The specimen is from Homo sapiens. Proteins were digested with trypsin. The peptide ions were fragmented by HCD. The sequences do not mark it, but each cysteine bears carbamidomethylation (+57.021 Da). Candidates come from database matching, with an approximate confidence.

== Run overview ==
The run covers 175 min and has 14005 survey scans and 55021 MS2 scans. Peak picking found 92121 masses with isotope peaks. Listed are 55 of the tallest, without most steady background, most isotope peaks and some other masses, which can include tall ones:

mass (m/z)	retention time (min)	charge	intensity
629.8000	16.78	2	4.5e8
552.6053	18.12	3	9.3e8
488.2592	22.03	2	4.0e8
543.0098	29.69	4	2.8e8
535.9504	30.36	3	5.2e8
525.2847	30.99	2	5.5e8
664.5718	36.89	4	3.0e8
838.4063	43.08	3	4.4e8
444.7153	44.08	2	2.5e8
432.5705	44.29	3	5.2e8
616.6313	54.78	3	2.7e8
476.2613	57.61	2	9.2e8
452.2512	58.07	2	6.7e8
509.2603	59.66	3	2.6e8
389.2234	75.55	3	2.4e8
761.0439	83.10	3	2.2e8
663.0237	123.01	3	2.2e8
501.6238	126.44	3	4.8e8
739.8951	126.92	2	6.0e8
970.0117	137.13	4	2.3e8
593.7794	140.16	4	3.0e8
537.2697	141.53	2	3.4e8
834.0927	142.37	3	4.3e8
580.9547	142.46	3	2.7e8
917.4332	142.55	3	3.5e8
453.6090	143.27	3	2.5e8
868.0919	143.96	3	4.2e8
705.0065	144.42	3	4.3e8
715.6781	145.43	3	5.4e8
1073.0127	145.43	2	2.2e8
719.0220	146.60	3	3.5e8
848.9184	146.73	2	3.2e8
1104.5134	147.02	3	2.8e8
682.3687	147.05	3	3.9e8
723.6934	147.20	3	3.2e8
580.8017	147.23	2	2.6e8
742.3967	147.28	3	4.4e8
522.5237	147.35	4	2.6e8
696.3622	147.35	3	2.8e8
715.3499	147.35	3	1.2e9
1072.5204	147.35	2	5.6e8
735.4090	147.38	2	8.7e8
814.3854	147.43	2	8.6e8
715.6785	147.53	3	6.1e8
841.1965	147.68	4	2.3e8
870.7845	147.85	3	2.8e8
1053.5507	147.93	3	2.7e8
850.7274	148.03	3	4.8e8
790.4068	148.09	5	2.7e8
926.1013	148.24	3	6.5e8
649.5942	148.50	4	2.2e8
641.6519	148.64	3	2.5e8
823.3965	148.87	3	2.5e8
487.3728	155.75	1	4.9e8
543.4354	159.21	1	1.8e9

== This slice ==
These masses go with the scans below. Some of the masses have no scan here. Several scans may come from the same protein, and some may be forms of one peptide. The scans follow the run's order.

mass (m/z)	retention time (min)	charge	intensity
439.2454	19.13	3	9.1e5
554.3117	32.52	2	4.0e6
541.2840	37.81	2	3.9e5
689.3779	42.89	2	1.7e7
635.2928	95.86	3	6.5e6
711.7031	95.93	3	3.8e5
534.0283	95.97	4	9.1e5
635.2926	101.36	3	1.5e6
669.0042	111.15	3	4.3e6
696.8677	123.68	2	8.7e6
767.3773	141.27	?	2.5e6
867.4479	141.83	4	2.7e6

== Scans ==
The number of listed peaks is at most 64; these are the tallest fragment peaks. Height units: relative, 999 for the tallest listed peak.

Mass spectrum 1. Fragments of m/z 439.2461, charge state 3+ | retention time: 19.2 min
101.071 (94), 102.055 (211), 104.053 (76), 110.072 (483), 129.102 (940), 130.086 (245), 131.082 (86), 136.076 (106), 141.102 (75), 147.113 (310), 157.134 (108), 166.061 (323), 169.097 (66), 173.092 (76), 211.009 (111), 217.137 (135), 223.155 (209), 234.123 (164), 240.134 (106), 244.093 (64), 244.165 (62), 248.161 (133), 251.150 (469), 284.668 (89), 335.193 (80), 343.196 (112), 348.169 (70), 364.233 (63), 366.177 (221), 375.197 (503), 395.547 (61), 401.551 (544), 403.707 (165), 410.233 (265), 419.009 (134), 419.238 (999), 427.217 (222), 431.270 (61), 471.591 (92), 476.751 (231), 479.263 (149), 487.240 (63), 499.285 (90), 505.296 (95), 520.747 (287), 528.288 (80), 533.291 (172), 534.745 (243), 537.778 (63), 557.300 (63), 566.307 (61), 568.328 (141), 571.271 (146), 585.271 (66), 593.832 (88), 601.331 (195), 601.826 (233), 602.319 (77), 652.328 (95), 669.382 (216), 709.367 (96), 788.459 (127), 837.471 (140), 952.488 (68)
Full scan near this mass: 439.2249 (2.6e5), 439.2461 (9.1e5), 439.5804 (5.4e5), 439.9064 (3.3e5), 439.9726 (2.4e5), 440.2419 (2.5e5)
Peaks accounted for: [(147.113, "y1 +K"), (431.270, "y3 +RQ"), (568.328, "y4 +H"), (284.668, "y4^2"), (669.382, "y5 +T"), (335.193, "y5^2"), (837.471, "y7 +PA"), (419.238, "y7^2"), (952.488, "y8 +D"), (476.751, "y8^2"), (533.291, "y9^2 +I"), (601.826, "y10^2 +H"), (401.551, "y10^3"), (251.150, "b2 +IH"), (364.233, "b3 +I"), (479.263, "b4 +D"), (240.134, "b4^2"), (129.102, "y1-H2O"), (130.086, "y1-NH3"), (410.233, "y7-H2O^2"), (223.155, "a2"), (141.102, "PA-CO internal"), (169.097, "PA internal"), (173.092, "AT internal"), (366.177, "HID internal"), (101.071, "imm. Q"), (110.072, "imm. H")]
Shortlist:
  IHIDPATHRQK 0.99

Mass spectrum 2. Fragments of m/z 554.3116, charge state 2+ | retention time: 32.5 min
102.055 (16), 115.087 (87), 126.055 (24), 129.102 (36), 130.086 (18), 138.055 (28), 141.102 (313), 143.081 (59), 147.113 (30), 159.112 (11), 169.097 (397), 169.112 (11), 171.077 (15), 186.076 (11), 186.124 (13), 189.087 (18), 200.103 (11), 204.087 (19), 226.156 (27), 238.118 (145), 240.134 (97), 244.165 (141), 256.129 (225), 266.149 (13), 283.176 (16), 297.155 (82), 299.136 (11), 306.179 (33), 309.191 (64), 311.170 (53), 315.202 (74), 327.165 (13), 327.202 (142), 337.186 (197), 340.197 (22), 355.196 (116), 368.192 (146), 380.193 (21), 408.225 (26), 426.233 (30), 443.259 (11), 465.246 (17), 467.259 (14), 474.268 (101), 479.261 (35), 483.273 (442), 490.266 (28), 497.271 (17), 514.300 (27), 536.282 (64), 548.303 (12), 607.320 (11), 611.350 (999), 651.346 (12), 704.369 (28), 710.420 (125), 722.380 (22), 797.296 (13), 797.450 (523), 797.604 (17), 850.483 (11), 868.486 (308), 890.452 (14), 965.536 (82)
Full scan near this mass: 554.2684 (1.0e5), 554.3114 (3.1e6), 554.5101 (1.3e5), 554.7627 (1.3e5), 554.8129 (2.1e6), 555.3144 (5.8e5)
Peaks accounted for: [(147.113, "y1 +K"), (244.165, "y2 +P"), (315.202, "y3 +A"), (443.259, "y4 +Q"), (514.300, "y5 +A"), (611.350, "y6 +P"), (306.179, "y6^2"), (710.420, "y7 +V"), (797.450, "y8 +S"), (868.486, "y9 +A"), (965.536, "y10 +P"), (483.273, "y10^2"), (143.081, "b2 +AA"), (240.134, "b3 +P"), (311.170, "b4 +A"), (497.271, "b6 +SV"), (129.102, "y1-H2O"), (130.086, "y1-NH3"), (226.156, "y2-H2O"), (426.233, "y4-NH3"), (850.483, "y9-H2O"), (474.268, "y10-H2O^2"), (380.193, "b5-H2O"), (479.261, "b6-H2O"), (115.087, "a2"), (283.176, "a4"), (141.102, "AP-CO internal"), (169.097, "AP internal"), (200.103, "AQ internal"), (238.118, "PAS-H2O internal"), (256.129, "PAS internal"), (297.155, "PAQ internal"), (327.165, "APAS internal"), (355.196, "PASV internal"), (368.192, "PAQA internal"), (465.246, "PAQAP internal")]
Shortlist:
  AAPASVPAQAPK 0.99

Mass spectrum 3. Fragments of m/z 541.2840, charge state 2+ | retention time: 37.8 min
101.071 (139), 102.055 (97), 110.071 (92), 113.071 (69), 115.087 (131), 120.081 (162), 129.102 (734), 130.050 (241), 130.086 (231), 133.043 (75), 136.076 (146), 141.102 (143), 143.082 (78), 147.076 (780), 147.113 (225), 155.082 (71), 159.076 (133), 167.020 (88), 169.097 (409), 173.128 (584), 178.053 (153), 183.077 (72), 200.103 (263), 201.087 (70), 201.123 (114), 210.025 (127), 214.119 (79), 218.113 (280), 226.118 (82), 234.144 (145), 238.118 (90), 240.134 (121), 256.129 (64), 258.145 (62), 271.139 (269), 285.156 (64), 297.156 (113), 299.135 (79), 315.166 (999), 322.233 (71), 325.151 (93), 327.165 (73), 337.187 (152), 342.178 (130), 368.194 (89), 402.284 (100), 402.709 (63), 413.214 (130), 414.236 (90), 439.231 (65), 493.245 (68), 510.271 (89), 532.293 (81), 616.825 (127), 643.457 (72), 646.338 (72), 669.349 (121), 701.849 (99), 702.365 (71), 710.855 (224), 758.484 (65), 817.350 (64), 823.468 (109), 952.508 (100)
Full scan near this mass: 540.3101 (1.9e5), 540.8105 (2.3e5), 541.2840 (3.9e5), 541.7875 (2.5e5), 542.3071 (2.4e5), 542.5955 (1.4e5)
Peaks accounted for: [(147.076, "y1 +Q"), (218.113, "y2 +A"), (315.166, "y3 +P"), (414.236, "y4 +V"), (669.349, "y7 +PAS"), (200.103, "b2 +AQ"), (271.139, "b3 +A"), (342.178, "b4 +A"), (413.214, "b5 +A"), (510.271, "b6 +P"), (130.050, "y1-NH3"), (201.087, "y2-NH3"), (297.156, "y3-H2O"), (183.077, "b2-NH3"), (325.151, "b4-NH3"), (493.245, "b6-NH3"), (214.119, "AAA internal"), (238.118, "PAS-H2O internal"), (240.134, "AAP internal"), (256.129, "PAS internal"), (258.145, "ASV internal"), (327.165, "APAS internal"), (101.071, "imm. Q")]
Shortlist:
  AQAAAPASVPAQ 0.99

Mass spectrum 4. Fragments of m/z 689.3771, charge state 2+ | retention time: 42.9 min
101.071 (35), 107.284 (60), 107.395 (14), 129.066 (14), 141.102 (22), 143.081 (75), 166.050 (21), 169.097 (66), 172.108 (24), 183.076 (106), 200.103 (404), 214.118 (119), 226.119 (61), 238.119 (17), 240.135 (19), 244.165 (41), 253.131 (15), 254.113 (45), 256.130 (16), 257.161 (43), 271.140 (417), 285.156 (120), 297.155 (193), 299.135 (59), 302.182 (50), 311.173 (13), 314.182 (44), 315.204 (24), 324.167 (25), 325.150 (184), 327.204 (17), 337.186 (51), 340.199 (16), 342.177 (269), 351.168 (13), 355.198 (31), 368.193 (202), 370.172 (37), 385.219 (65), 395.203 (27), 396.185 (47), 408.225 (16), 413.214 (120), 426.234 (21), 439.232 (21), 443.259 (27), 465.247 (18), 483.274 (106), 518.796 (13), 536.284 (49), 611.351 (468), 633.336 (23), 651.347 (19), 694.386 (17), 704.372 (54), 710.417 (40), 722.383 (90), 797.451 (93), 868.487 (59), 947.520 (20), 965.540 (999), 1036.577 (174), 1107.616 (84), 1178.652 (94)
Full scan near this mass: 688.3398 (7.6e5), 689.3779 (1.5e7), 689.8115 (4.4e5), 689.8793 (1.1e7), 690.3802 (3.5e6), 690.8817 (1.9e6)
Compared with scan 2, this peptide measures about 270.13 Da heavier. The peaks in common include that scan's y3, y4, y6, y7, y8, y9, y10 and y10^2. Shifted by that mass: scan 2's b2 to 413.214 (b5 here).
Peaks accounted for: [(244.165, "y2 +PK"), (315.204, "y3 +A"), (443.259, "y4 +Q"), (611.351, "y6 +PA"), (710.417, "y7 +V"), (797.451, "y8 +S"), (868.487, "y9 +A"), (965.540, "y10 +P"), (483.274, "y10^2"), (1036.577, "y11 +A"), (518.796, "y11^2"), (1107.616, "y12 +A"), (1178.652, "y13 +A"), (200.103, "b2 +AQ"), (271.140, "b3 +A"), (342.177, "b4 +A"), (413.214, "b5 +A"), (426.234, "y4-NH3"), (183.076, "b2-NH3"), (253.131, "b3-H2O"), (254.113, "b3-NH3"), (324.167, "b4-H2O"), (325.150, "b4-NH3"), (395.203, "b5-H2O"), (396.185, "b5-NH3"), (172.108, "a2"), (314.182, "a4"), (385.219, "a5"), (141.102, "AP-CO internal"), (143.081, "AA internal"), (169.097, "AP internal"), (214.118, "AAA internal"), (238.119, "PAS-H2O internal"), (240.135, "AAP internal"), (256.130, "PAS internal"), (297.155, "PAQ internal"), (311.173, "AAAP internal"), (355.198, "PASV internal"), (368.193, "PAQA internal"), (465.247, "PAQAP internal"), (101.071, "imm. Q")]
Shortlist:
  AQAAAPASVPAQAPK 0.98

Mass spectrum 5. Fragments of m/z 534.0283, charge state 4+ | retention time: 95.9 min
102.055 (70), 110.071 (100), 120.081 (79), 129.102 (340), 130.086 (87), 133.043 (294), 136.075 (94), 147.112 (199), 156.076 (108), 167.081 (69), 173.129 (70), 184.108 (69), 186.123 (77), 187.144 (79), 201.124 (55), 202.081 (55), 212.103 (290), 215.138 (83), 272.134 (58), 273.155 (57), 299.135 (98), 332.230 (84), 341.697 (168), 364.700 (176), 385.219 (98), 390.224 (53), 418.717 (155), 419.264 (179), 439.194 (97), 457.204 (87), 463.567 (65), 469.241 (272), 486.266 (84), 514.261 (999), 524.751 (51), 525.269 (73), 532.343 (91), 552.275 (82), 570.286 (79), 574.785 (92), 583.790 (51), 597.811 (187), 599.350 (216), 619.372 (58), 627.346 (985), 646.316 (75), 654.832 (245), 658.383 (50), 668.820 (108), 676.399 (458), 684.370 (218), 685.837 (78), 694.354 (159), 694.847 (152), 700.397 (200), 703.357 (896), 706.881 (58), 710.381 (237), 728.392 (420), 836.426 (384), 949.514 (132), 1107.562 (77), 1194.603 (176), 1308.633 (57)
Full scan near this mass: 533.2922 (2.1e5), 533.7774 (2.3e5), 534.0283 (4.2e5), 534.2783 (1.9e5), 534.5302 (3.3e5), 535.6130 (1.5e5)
Peaks accounted for: [(147.112, "y1 +K"), (332.230, "y3 +GK"), (419.264, "y4 +S"), (532.343, "y5 +L"), (619.372, "y6 +S"), (676.399, "y7 +G"), (836.426, "y8 +C"), (418.717, "y8^2"), (949.514, "y9 +L"), (1194.603, "y12 +SGT"), (597.811, "y12^2"), (654.832, "y13^2 +N"), (703.357, "y14^2 +P"), (469.241, "y14^3"), (272.134, "b2 +RD"), (385.219, "b3 +L"), (514.261, "b4 +E"), (627.346, "b5 +L"), (728.392, "b6 +T"), (364.700, "b6^2"), (129.102, "y1-H2O"), (130.086, "y1-NH3"), (658.383, "y7-H2O"), (646.316, "y13-NH3^2"), (694.354, "y14-H2O^2"), (694.847, "y14-NH3^2"), (184.108, "b3-H2O^2"), (710.381, "b6-H2O"), (583.790, "b11-H2O^2"), (486.266, "a4"), (599.350, "a5"), (700.397, "a6"), (173.129, "SL-CO internal"), (186.123, "GK internal"), (187.144, "LT-CO internal"), (201.124, "SL internal"), (202.081, "NS internal"), (212.103, "PN internal"), (215.138, "LT internal"), (273.155, "SGK internal"), (299.135, "PNS internal"), (457.204, "PNSGT internal"), (570.286, "PNSGTL internal"), (102.055, "imm. E"), (133.043, "imm. C(cam)")]
Shortlist:
  RDLELTPNSGTLCGSLSGKK 0.99

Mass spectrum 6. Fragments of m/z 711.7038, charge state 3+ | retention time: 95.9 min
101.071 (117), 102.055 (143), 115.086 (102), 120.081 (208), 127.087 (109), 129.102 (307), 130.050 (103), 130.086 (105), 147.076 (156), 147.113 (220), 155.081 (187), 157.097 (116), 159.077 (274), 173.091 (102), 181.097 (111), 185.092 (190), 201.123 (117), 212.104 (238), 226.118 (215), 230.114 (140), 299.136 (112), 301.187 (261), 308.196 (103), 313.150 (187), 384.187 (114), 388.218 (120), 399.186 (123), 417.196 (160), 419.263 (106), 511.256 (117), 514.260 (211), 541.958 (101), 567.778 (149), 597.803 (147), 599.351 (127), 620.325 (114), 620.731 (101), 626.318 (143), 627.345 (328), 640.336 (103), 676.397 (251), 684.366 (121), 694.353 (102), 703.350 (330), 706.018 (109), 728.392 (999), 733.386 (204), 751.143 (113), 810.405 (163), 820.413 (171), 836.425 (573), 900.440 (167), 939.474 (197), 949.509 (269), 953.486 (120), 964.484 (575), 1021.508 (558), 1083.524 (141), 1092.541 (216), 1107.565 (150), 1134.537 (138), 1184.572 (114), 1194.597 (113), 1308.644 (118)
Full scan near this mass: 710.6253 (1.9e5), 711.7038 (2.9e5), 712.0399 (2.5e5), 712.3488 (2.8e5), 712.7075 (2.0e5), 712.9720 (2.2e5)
Same neutral mass as scan 5, in a different charge state and at about the same time. Shared peaks include that scan's y1, y4, y7, y8, y9, y12, y12^2 and y14^2.
Peaks accounted for: [(147.113, "y1 +K"), (419.263, "y4 +SGK"), (676.397, "y7 +GSL"), (836.425, "y8 +C"), (949.509, "y9 +L"), (1107.565, "y11 +GT"), (1194.597, "y12 +S"), (597.803, "y12^2"), (1308.644, "y13 +N"), (703.350, "y14^2 +P"), (810.405, "y16^2 +LT"), (514.260, "b4"), (627.345, "b5 +L"), (728.392, "b6 +T"), (939.474, "b8 +PN"), (1083.524, "b10 +SG"), (1184.572, "b11 +T"), (129.102, "y1-H2O"), (130.086, "y1-NH3"), (301.187, "y6-H2O^2"), (694.353, "y14-H2O^2"), (640.336, "b12-H2O^2"), (706.018, "parent-NH3^3"), (159.077, "GT internal"), (201.123, "SL internal"), (313.150, "TPN internal"), (102.055, "imm. E")]
Shortlist:
  RDLELTPNSGTLCGSLSGKK 0.99

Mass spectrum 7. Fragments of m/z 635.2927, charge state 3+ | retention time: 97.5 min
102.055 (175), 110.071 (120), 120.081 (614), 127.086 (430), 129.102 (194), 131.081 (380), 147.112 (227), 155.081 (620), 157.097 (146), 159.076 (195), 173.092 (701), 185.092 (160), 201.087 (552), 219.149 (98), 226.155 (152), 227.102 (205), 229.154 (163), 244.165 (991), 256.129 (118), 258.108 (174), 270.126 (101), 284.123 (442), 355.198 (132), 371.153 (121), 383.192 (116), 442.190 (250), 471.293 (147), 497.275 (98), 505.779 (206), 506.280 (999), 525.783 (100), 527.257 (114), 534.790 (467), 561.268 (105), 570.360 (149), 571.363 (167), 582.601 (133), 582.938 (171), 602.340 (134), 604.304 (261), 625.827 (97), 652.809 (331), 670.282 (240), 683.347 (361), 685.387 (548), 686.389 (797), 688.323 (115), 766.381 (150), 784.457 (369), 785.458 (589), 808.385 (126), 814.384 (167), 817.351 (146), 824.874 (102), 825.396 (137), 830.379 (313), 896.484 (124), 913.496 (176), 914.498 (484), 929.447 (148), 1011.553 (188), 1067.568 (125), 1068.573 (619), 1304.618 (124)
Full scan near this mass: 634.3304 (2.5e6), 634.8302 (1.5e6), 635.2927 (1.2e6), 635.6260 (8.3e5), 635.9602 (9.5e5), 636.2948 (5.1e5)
Peaks accounted for: [(147.112, "y1 +K"), (527.257, "y4 +NHE"), (683.347, "y6 +GV"), (830.379, "y7 +M(ox)"), (929.447, "y8 +V"), (1304.618, "y11 +PMF"), (652.809, "y11^2"), (688.323, "y12^2 +A"), (824.874, "y15^2 +SAD"), (582.601, "y16^3 +P"), (159.076, "b2 +SA"), (256.129, "b3 +P"), (129.102, "y1-H2O"), (766.381, "y7-CH4SO"), (131.081, "a2"), (102.055, "imm. E"), (110.071, "imm. H"), (120.081, "imm. F"), (582.938, "y16^3 M+1")]
Shortlist:
  SAPSADAPMFVM(ox)GVNHEK 0.95

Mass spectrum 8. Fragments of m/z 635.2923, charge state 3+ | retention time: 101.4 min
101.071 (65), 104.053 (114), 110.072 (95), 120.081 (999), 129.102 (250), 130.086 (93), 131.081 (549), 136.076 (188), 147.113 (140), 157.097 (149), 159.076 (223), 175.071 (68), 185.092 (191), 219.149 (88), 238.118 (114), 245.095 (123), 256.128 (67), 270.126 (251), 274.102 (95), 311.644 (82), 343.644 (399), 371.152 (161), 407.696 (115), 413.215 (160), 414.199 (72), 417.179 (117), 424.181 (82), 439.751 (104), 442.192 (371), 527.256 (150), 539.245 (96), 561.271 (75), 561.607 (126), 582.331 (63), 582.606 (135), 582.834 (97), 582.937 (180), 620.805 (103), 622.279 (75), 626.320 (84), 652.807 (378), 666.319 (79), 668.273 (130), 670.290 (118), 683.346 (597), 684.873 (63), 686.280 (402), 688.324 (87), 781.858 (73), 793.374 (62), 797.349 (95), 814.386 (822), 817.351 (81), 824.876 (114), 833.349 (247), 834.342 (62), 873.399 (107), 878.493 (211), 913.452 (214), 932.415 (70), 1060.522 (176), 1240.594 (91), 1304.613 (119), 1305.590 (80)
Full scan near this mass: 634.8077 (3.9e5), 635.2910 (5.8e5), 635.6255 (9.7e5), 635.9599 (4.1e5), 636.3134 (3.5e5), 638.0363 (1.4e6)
Same precursor as scan 7, but 4 min later. A modification may sit on another residue here, which would move the fragments between the two sites. Recurring here: scan 7's y1, y4, y6, y11, y11^2, y12^2, y15^2 and y16^3.
Peaks accounted for: [(147.113, "y1 +K"), (413.215, "y3 +HE"), (527.256, "y4 +N"), (626.320, "y5 +V"), (683.346, "y6 +G"), (814.386, "y7 +M"), (407.696, "y7^2"), (913.452, "y8 +V"), (1060.522, "y9 +F"), (1304.613, "y11 +PM(ox)"), (652.807, "y11^2"), (688.324, "y12^2 +A"), (824.876, "y15^2 +SAD"), (873.399, "y16^2 +P"), (582.606, "y16^3"), (159.076, "b2 +SA"), (256.128, "b3 +P"), (414.199, "b5 +SA"), (129.102, "y1-H2O"), (130.086, "y1-NH3"), (666.319, "y6-NH3"), (620.805, "y11-CH4SO^2"), (238.118, "b3-H2O"), (131.081, "a2"), (157.097, "GV internal"), (185.092, "PS internal"), (245.095, "PM(ox) internal"), (274.102, "SAD internal"), (371.152, "PSAD internal"), (442.192, "PSADA internal"), (539.245, "PSADAP internal"), (104.053, "imm. M"), (110.072, "imm. H"), (120.081, "imm. F"), (582.937, "y16^3 M+1")]
Shortlist:
  SAPSADAPM(ox)FVMGVNHEK 0.75
  SAPSADAP(ox)MFVMGVNHEK 0.20

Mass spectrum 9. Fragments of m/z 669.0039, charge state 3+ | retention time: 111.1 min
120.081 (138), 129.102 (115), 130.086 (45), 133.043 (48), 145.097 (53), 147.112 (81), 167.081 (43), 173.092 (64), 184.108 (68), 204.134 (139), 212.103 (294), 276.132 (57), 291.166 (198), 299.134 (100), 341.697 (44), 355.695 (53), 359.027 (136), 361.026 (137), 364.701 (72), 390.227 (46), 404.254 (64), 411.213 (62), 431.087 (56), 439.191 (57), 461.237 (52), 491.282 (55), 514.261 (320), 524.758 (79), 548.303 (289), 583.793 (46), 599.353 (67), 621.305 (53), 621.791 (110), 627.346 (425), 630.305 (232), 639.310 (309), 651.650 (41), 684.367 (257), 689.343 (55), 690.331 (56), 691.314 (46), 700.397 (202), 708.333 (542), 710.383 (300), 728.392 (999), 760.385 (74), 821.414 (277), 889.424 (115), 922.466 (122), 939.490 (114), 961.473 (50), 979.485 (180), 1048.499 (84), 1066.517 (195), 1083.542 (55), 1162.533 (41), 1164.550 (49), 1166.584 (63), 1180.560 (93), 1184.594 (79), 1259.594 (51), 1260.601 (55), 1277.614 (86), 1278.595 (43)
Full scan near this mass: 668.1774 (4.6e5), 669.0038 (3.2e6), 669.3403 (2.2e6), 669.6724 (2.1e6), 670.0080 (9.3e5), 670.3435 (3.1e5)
Against scan 5, this peptide measures about 128.09 Da lighter. The peaks in common include scan 5's b4, b5, b6, b6^2 and y1. Shifted by that mass: scan 5's y3 to 204.134 (y2 here), y4 to 291.166 (y3 here), y5 to 404.254 (y4 here), y6 to 491.282 (y5 here), y7 to 548.303 (y6 here).
Peaks accounted for: [(147.112, "y1 +K"), (204.134, "y2 +G"), (291.166, "y3 +S"), (404.254, "y4 +L"), (491.282, "y5 +S"), (548.303, "y6 +G"), (708.333, "y7 +C"), (821.414, "y8 +L"), (411.213, "y8^2"), (922.466, "y9 +T"), (979.485, "y10 +G"), (1066.517, "y11 +S"), (1180.560, "y12 +N"), (1277.614, "y13 +P"), (639.310, "y13^2"), (514.261, "b4"), (627.346, "b5 +L"), (728.392, "b6 +T"), (364.701, "b6^2"), (939.490, "b8 +PN"), (1083.542, "b10 +SG"), (1184.594, "b11 +T"), (129.102, "y1-H2O"), (130.086, "y1-NH3"), (961.473, "y10-H2O"), (1048.499, "y11-H2O"), (524.758, "y11-H2O^2"), (1259.594, "y13-H2O"), (630.305, "y13-H2O^2"), (184.108, "b3-H2O^2"), (710.383, "b6-H2O"), (355.695, "b6-H2O^2"), (1166.584, "b11-H2O"), (583.793, "b11-H2O^2"), (599.353, "a5"), (700.397, "a6"), (212.103, "PN internal"), (299.134, "PNS internal"), (133.043, "imm. C(cam)"), (1260.601, "y13-H2O M+1")]
Shortlist:
  RDLELTPNSGTLCGSLSGK 0.99
Likely also present: TAFQEALDAAGDK [z=2] - b2 173.092, y5 461.237, y7 689.343, y8 760.385, y9 889.424, y11 1164.550

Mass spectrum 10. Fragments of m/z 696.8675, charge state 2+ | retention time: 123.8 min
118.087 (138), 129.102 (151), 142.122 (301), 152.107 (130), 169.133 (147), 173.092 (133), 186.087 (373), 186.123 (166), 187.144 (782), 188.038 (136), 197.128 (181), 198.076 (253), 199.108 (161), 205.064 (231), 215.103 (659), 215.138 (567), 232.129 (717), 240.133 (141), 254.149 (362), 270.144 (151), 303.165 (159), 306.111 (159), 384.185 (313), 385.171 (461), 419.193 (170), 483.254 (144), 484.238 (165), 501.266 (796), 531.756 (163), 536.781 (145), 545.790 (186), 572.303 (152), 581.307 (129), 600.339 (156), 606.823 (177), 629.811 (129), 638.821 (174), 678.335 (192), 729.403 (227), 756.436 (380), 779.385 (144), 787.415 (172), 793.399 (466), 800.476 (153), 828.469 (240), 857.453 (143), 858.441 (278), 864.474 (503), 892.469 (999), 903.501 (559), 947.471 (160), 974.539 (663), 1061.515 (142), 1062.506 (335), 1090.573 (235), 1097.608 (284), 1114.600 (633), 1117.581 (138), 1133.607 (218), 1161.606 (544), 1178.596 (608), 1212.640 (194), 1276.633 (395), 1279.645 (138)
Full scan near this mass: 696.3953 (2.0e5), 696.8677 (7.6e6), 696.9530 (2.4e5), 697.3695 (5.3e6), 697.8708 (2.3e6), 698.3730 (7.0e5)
Peaks accounted for: [(118.087, "y1 +V"), (232.129, "y2 +N"), (303.165, "y3 +A"), (501.266, "y5 +PT"), (600.339, "y6 +V"), (756.436, "y7 +R"), (903.501, "y8 +F"), (974.539, "y9 +A"), (1178.596, "y11 +GM(ox)"), (1279.645, "y12 +T"), (215.138, "b2 +LT"), (419.193, "b4 +GM(ox)"), (793.399, "b7 +AFR"), (892.469, "b8 +V"), (1090.573, "b10 +PT"), (545.790, "b10^2"), (1161.606, "b11 +A"), (581.307, "b11^2"), (215.103, "y2-NH3"), (483.254, "y5-H2O"), (484.238, "y5-NH3"), (1114.600, "y11-CH4SO"), (197.128, "b2-H2O"), (254.149, "b3-H2O"), (729.403, "b7-CH4SO"), (828.469, "b8-CH4SO"), (536.781, "b10-H2O^2"), (1097.608, "b11-CH4SO"), (572.303, "b11-H2O^2"), (629.811, "b12-NH3^2"), (187.144, "a2"), (864.474, "a8"), (1133.607, "a11"), (173.092, "TA internal"), (186.087, "AN internal"), (199.108, "PT internal"), (205.064, "GM(ox) internal"), (270.144, "PTA internal"), (306.111, "TGM(ox) internal"), (384.185, "PTAN internal")]
Shortlist:
  LTGM(ox)AFRVPTANV 0.99

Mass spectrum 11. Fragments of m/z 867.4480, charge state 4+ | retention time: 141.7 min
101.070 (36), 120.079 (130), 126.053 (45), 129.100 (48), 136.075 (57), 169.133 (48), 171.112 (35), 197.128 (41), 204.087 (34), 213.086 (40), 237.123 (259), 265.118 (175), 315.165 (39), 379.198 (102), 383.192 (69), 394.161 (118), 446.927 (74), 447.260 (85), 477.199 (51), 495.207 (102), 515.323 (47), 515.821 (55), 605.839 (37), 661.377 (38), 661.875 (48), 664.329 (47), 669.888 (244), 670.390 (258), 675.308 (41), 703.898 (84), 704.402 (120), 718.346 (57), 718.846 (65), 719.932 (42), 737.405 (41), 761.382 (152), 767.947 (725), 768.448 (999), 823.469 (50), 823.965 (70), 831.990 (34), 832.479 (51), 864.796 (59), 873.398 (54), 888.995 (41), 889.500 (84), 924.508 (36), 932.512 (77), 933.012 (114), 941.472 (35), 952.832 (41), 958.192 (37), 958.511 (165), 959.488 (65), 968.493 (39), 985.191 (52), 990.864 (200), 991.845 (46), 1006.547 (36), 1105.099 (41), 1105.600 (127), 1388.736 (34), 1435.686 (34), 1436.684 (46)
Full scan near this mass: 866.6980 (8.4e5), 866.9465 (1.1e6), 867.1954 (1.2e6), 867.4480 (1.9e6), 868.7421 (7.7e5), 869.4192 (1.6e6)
Peaks accounted for: [(515.323, "y9^2"), (669.888, "y12^2 +PPD"), (446.927, "y12^3"), (767.947, "y14^2 +PV"), (888.995, "y16^2 +NQ"), (932.512, "y17^2 +S"), (1105.099, "y20^2 +PTF"), (265.118, "b2 +TY"), (394.161, "b3 +E"), (495.207, "b4 +T"), (873.398, "b8"), (129.100, "y1-H2O"), (661.377, "y12-NH3^2"), (823.469, "y15-NH3^2"), (477.199, "b4-H2O"), (1435.686, "b14-H2O"), (237.123, "a2"), (379.198, "PPPS internal"), (383.192, "PGLD internal"), (675.308, "PTFSNQ internal"), (101.070, "imm. Q"), (120.079, "imm. F"), (136.075, "imm. Y"), (447.260, "y12^3 M+1"), (515.821, "y9^2 M+1"), (661.875, "y12-NH3^2 M+1"), (670.390, "y12^2 M+1"), (768.448, "y14^2 M+1"), (823.965, "y15-NH3^2 M+1"), (889.500, "y16^2 M+1"), (933.012, "y17^2 M+1"), (1105.600, "y20^2 M+1"), (1436.684, "b14-H2O M+1")]
Shortlist:
  TYETPPPSPGLDPTFSNQPVPPDAVRMVGIRK isolated at M+3 0.85

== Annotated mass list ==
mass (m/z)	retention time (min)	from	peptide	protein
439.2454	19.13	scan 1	IHIDPATHRQK	FASN
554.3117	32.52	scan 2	AAPASVPAQAPK	RPL29
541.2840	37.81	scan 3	AQAAAPASVPAQ	RPL29
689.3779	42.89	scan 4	AQAAAPASVPAQAPK	RPL29
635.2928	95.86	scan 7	SAPSADAPMFVM(ox)GVNHEK	GAPDH
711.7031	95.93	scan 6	RDLELTPNSGTLCGSLSGKK	MPP2
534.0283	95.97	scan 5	RDLELTPNSGTLCGSLSGKK	MPP2
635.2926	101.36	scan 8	SAPSADAPM(ox)FVMGVNHEK (site uncertain)	GAPDH
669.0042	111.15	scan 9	RDLELTPNSGTLCGSLSGK	MPP2
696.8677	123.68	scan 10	LTGM(ox)AFRVPTANV	GAPDH
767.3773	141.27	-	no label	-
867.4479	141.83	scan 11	TYETPPPSPGLDPTFSNQPVPPDAVRMVGIRK isolated at M+3	MPP2

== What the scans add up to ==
- Scans 2, 3 and 4: 3 peptides of Large ribosomal subunit protein eL29 (RPL29, P47914). These scans cover residues 135-149 of its 159 residues.
- Scans 5, 6, 9 and 11: 3 peptides of MAGUK p55 subfamily member 2 (MPP2, Q14168). These scans cover residues 138-169 and 322-341 of its 576 residues.
- Scans 7, 8 and 10: 2 peptides of Glyceraldehyde-3-phosphate dehydrogenase (GAPDH, P04406). These scans cover residues 122-139 and 228-240 of its 335 residues.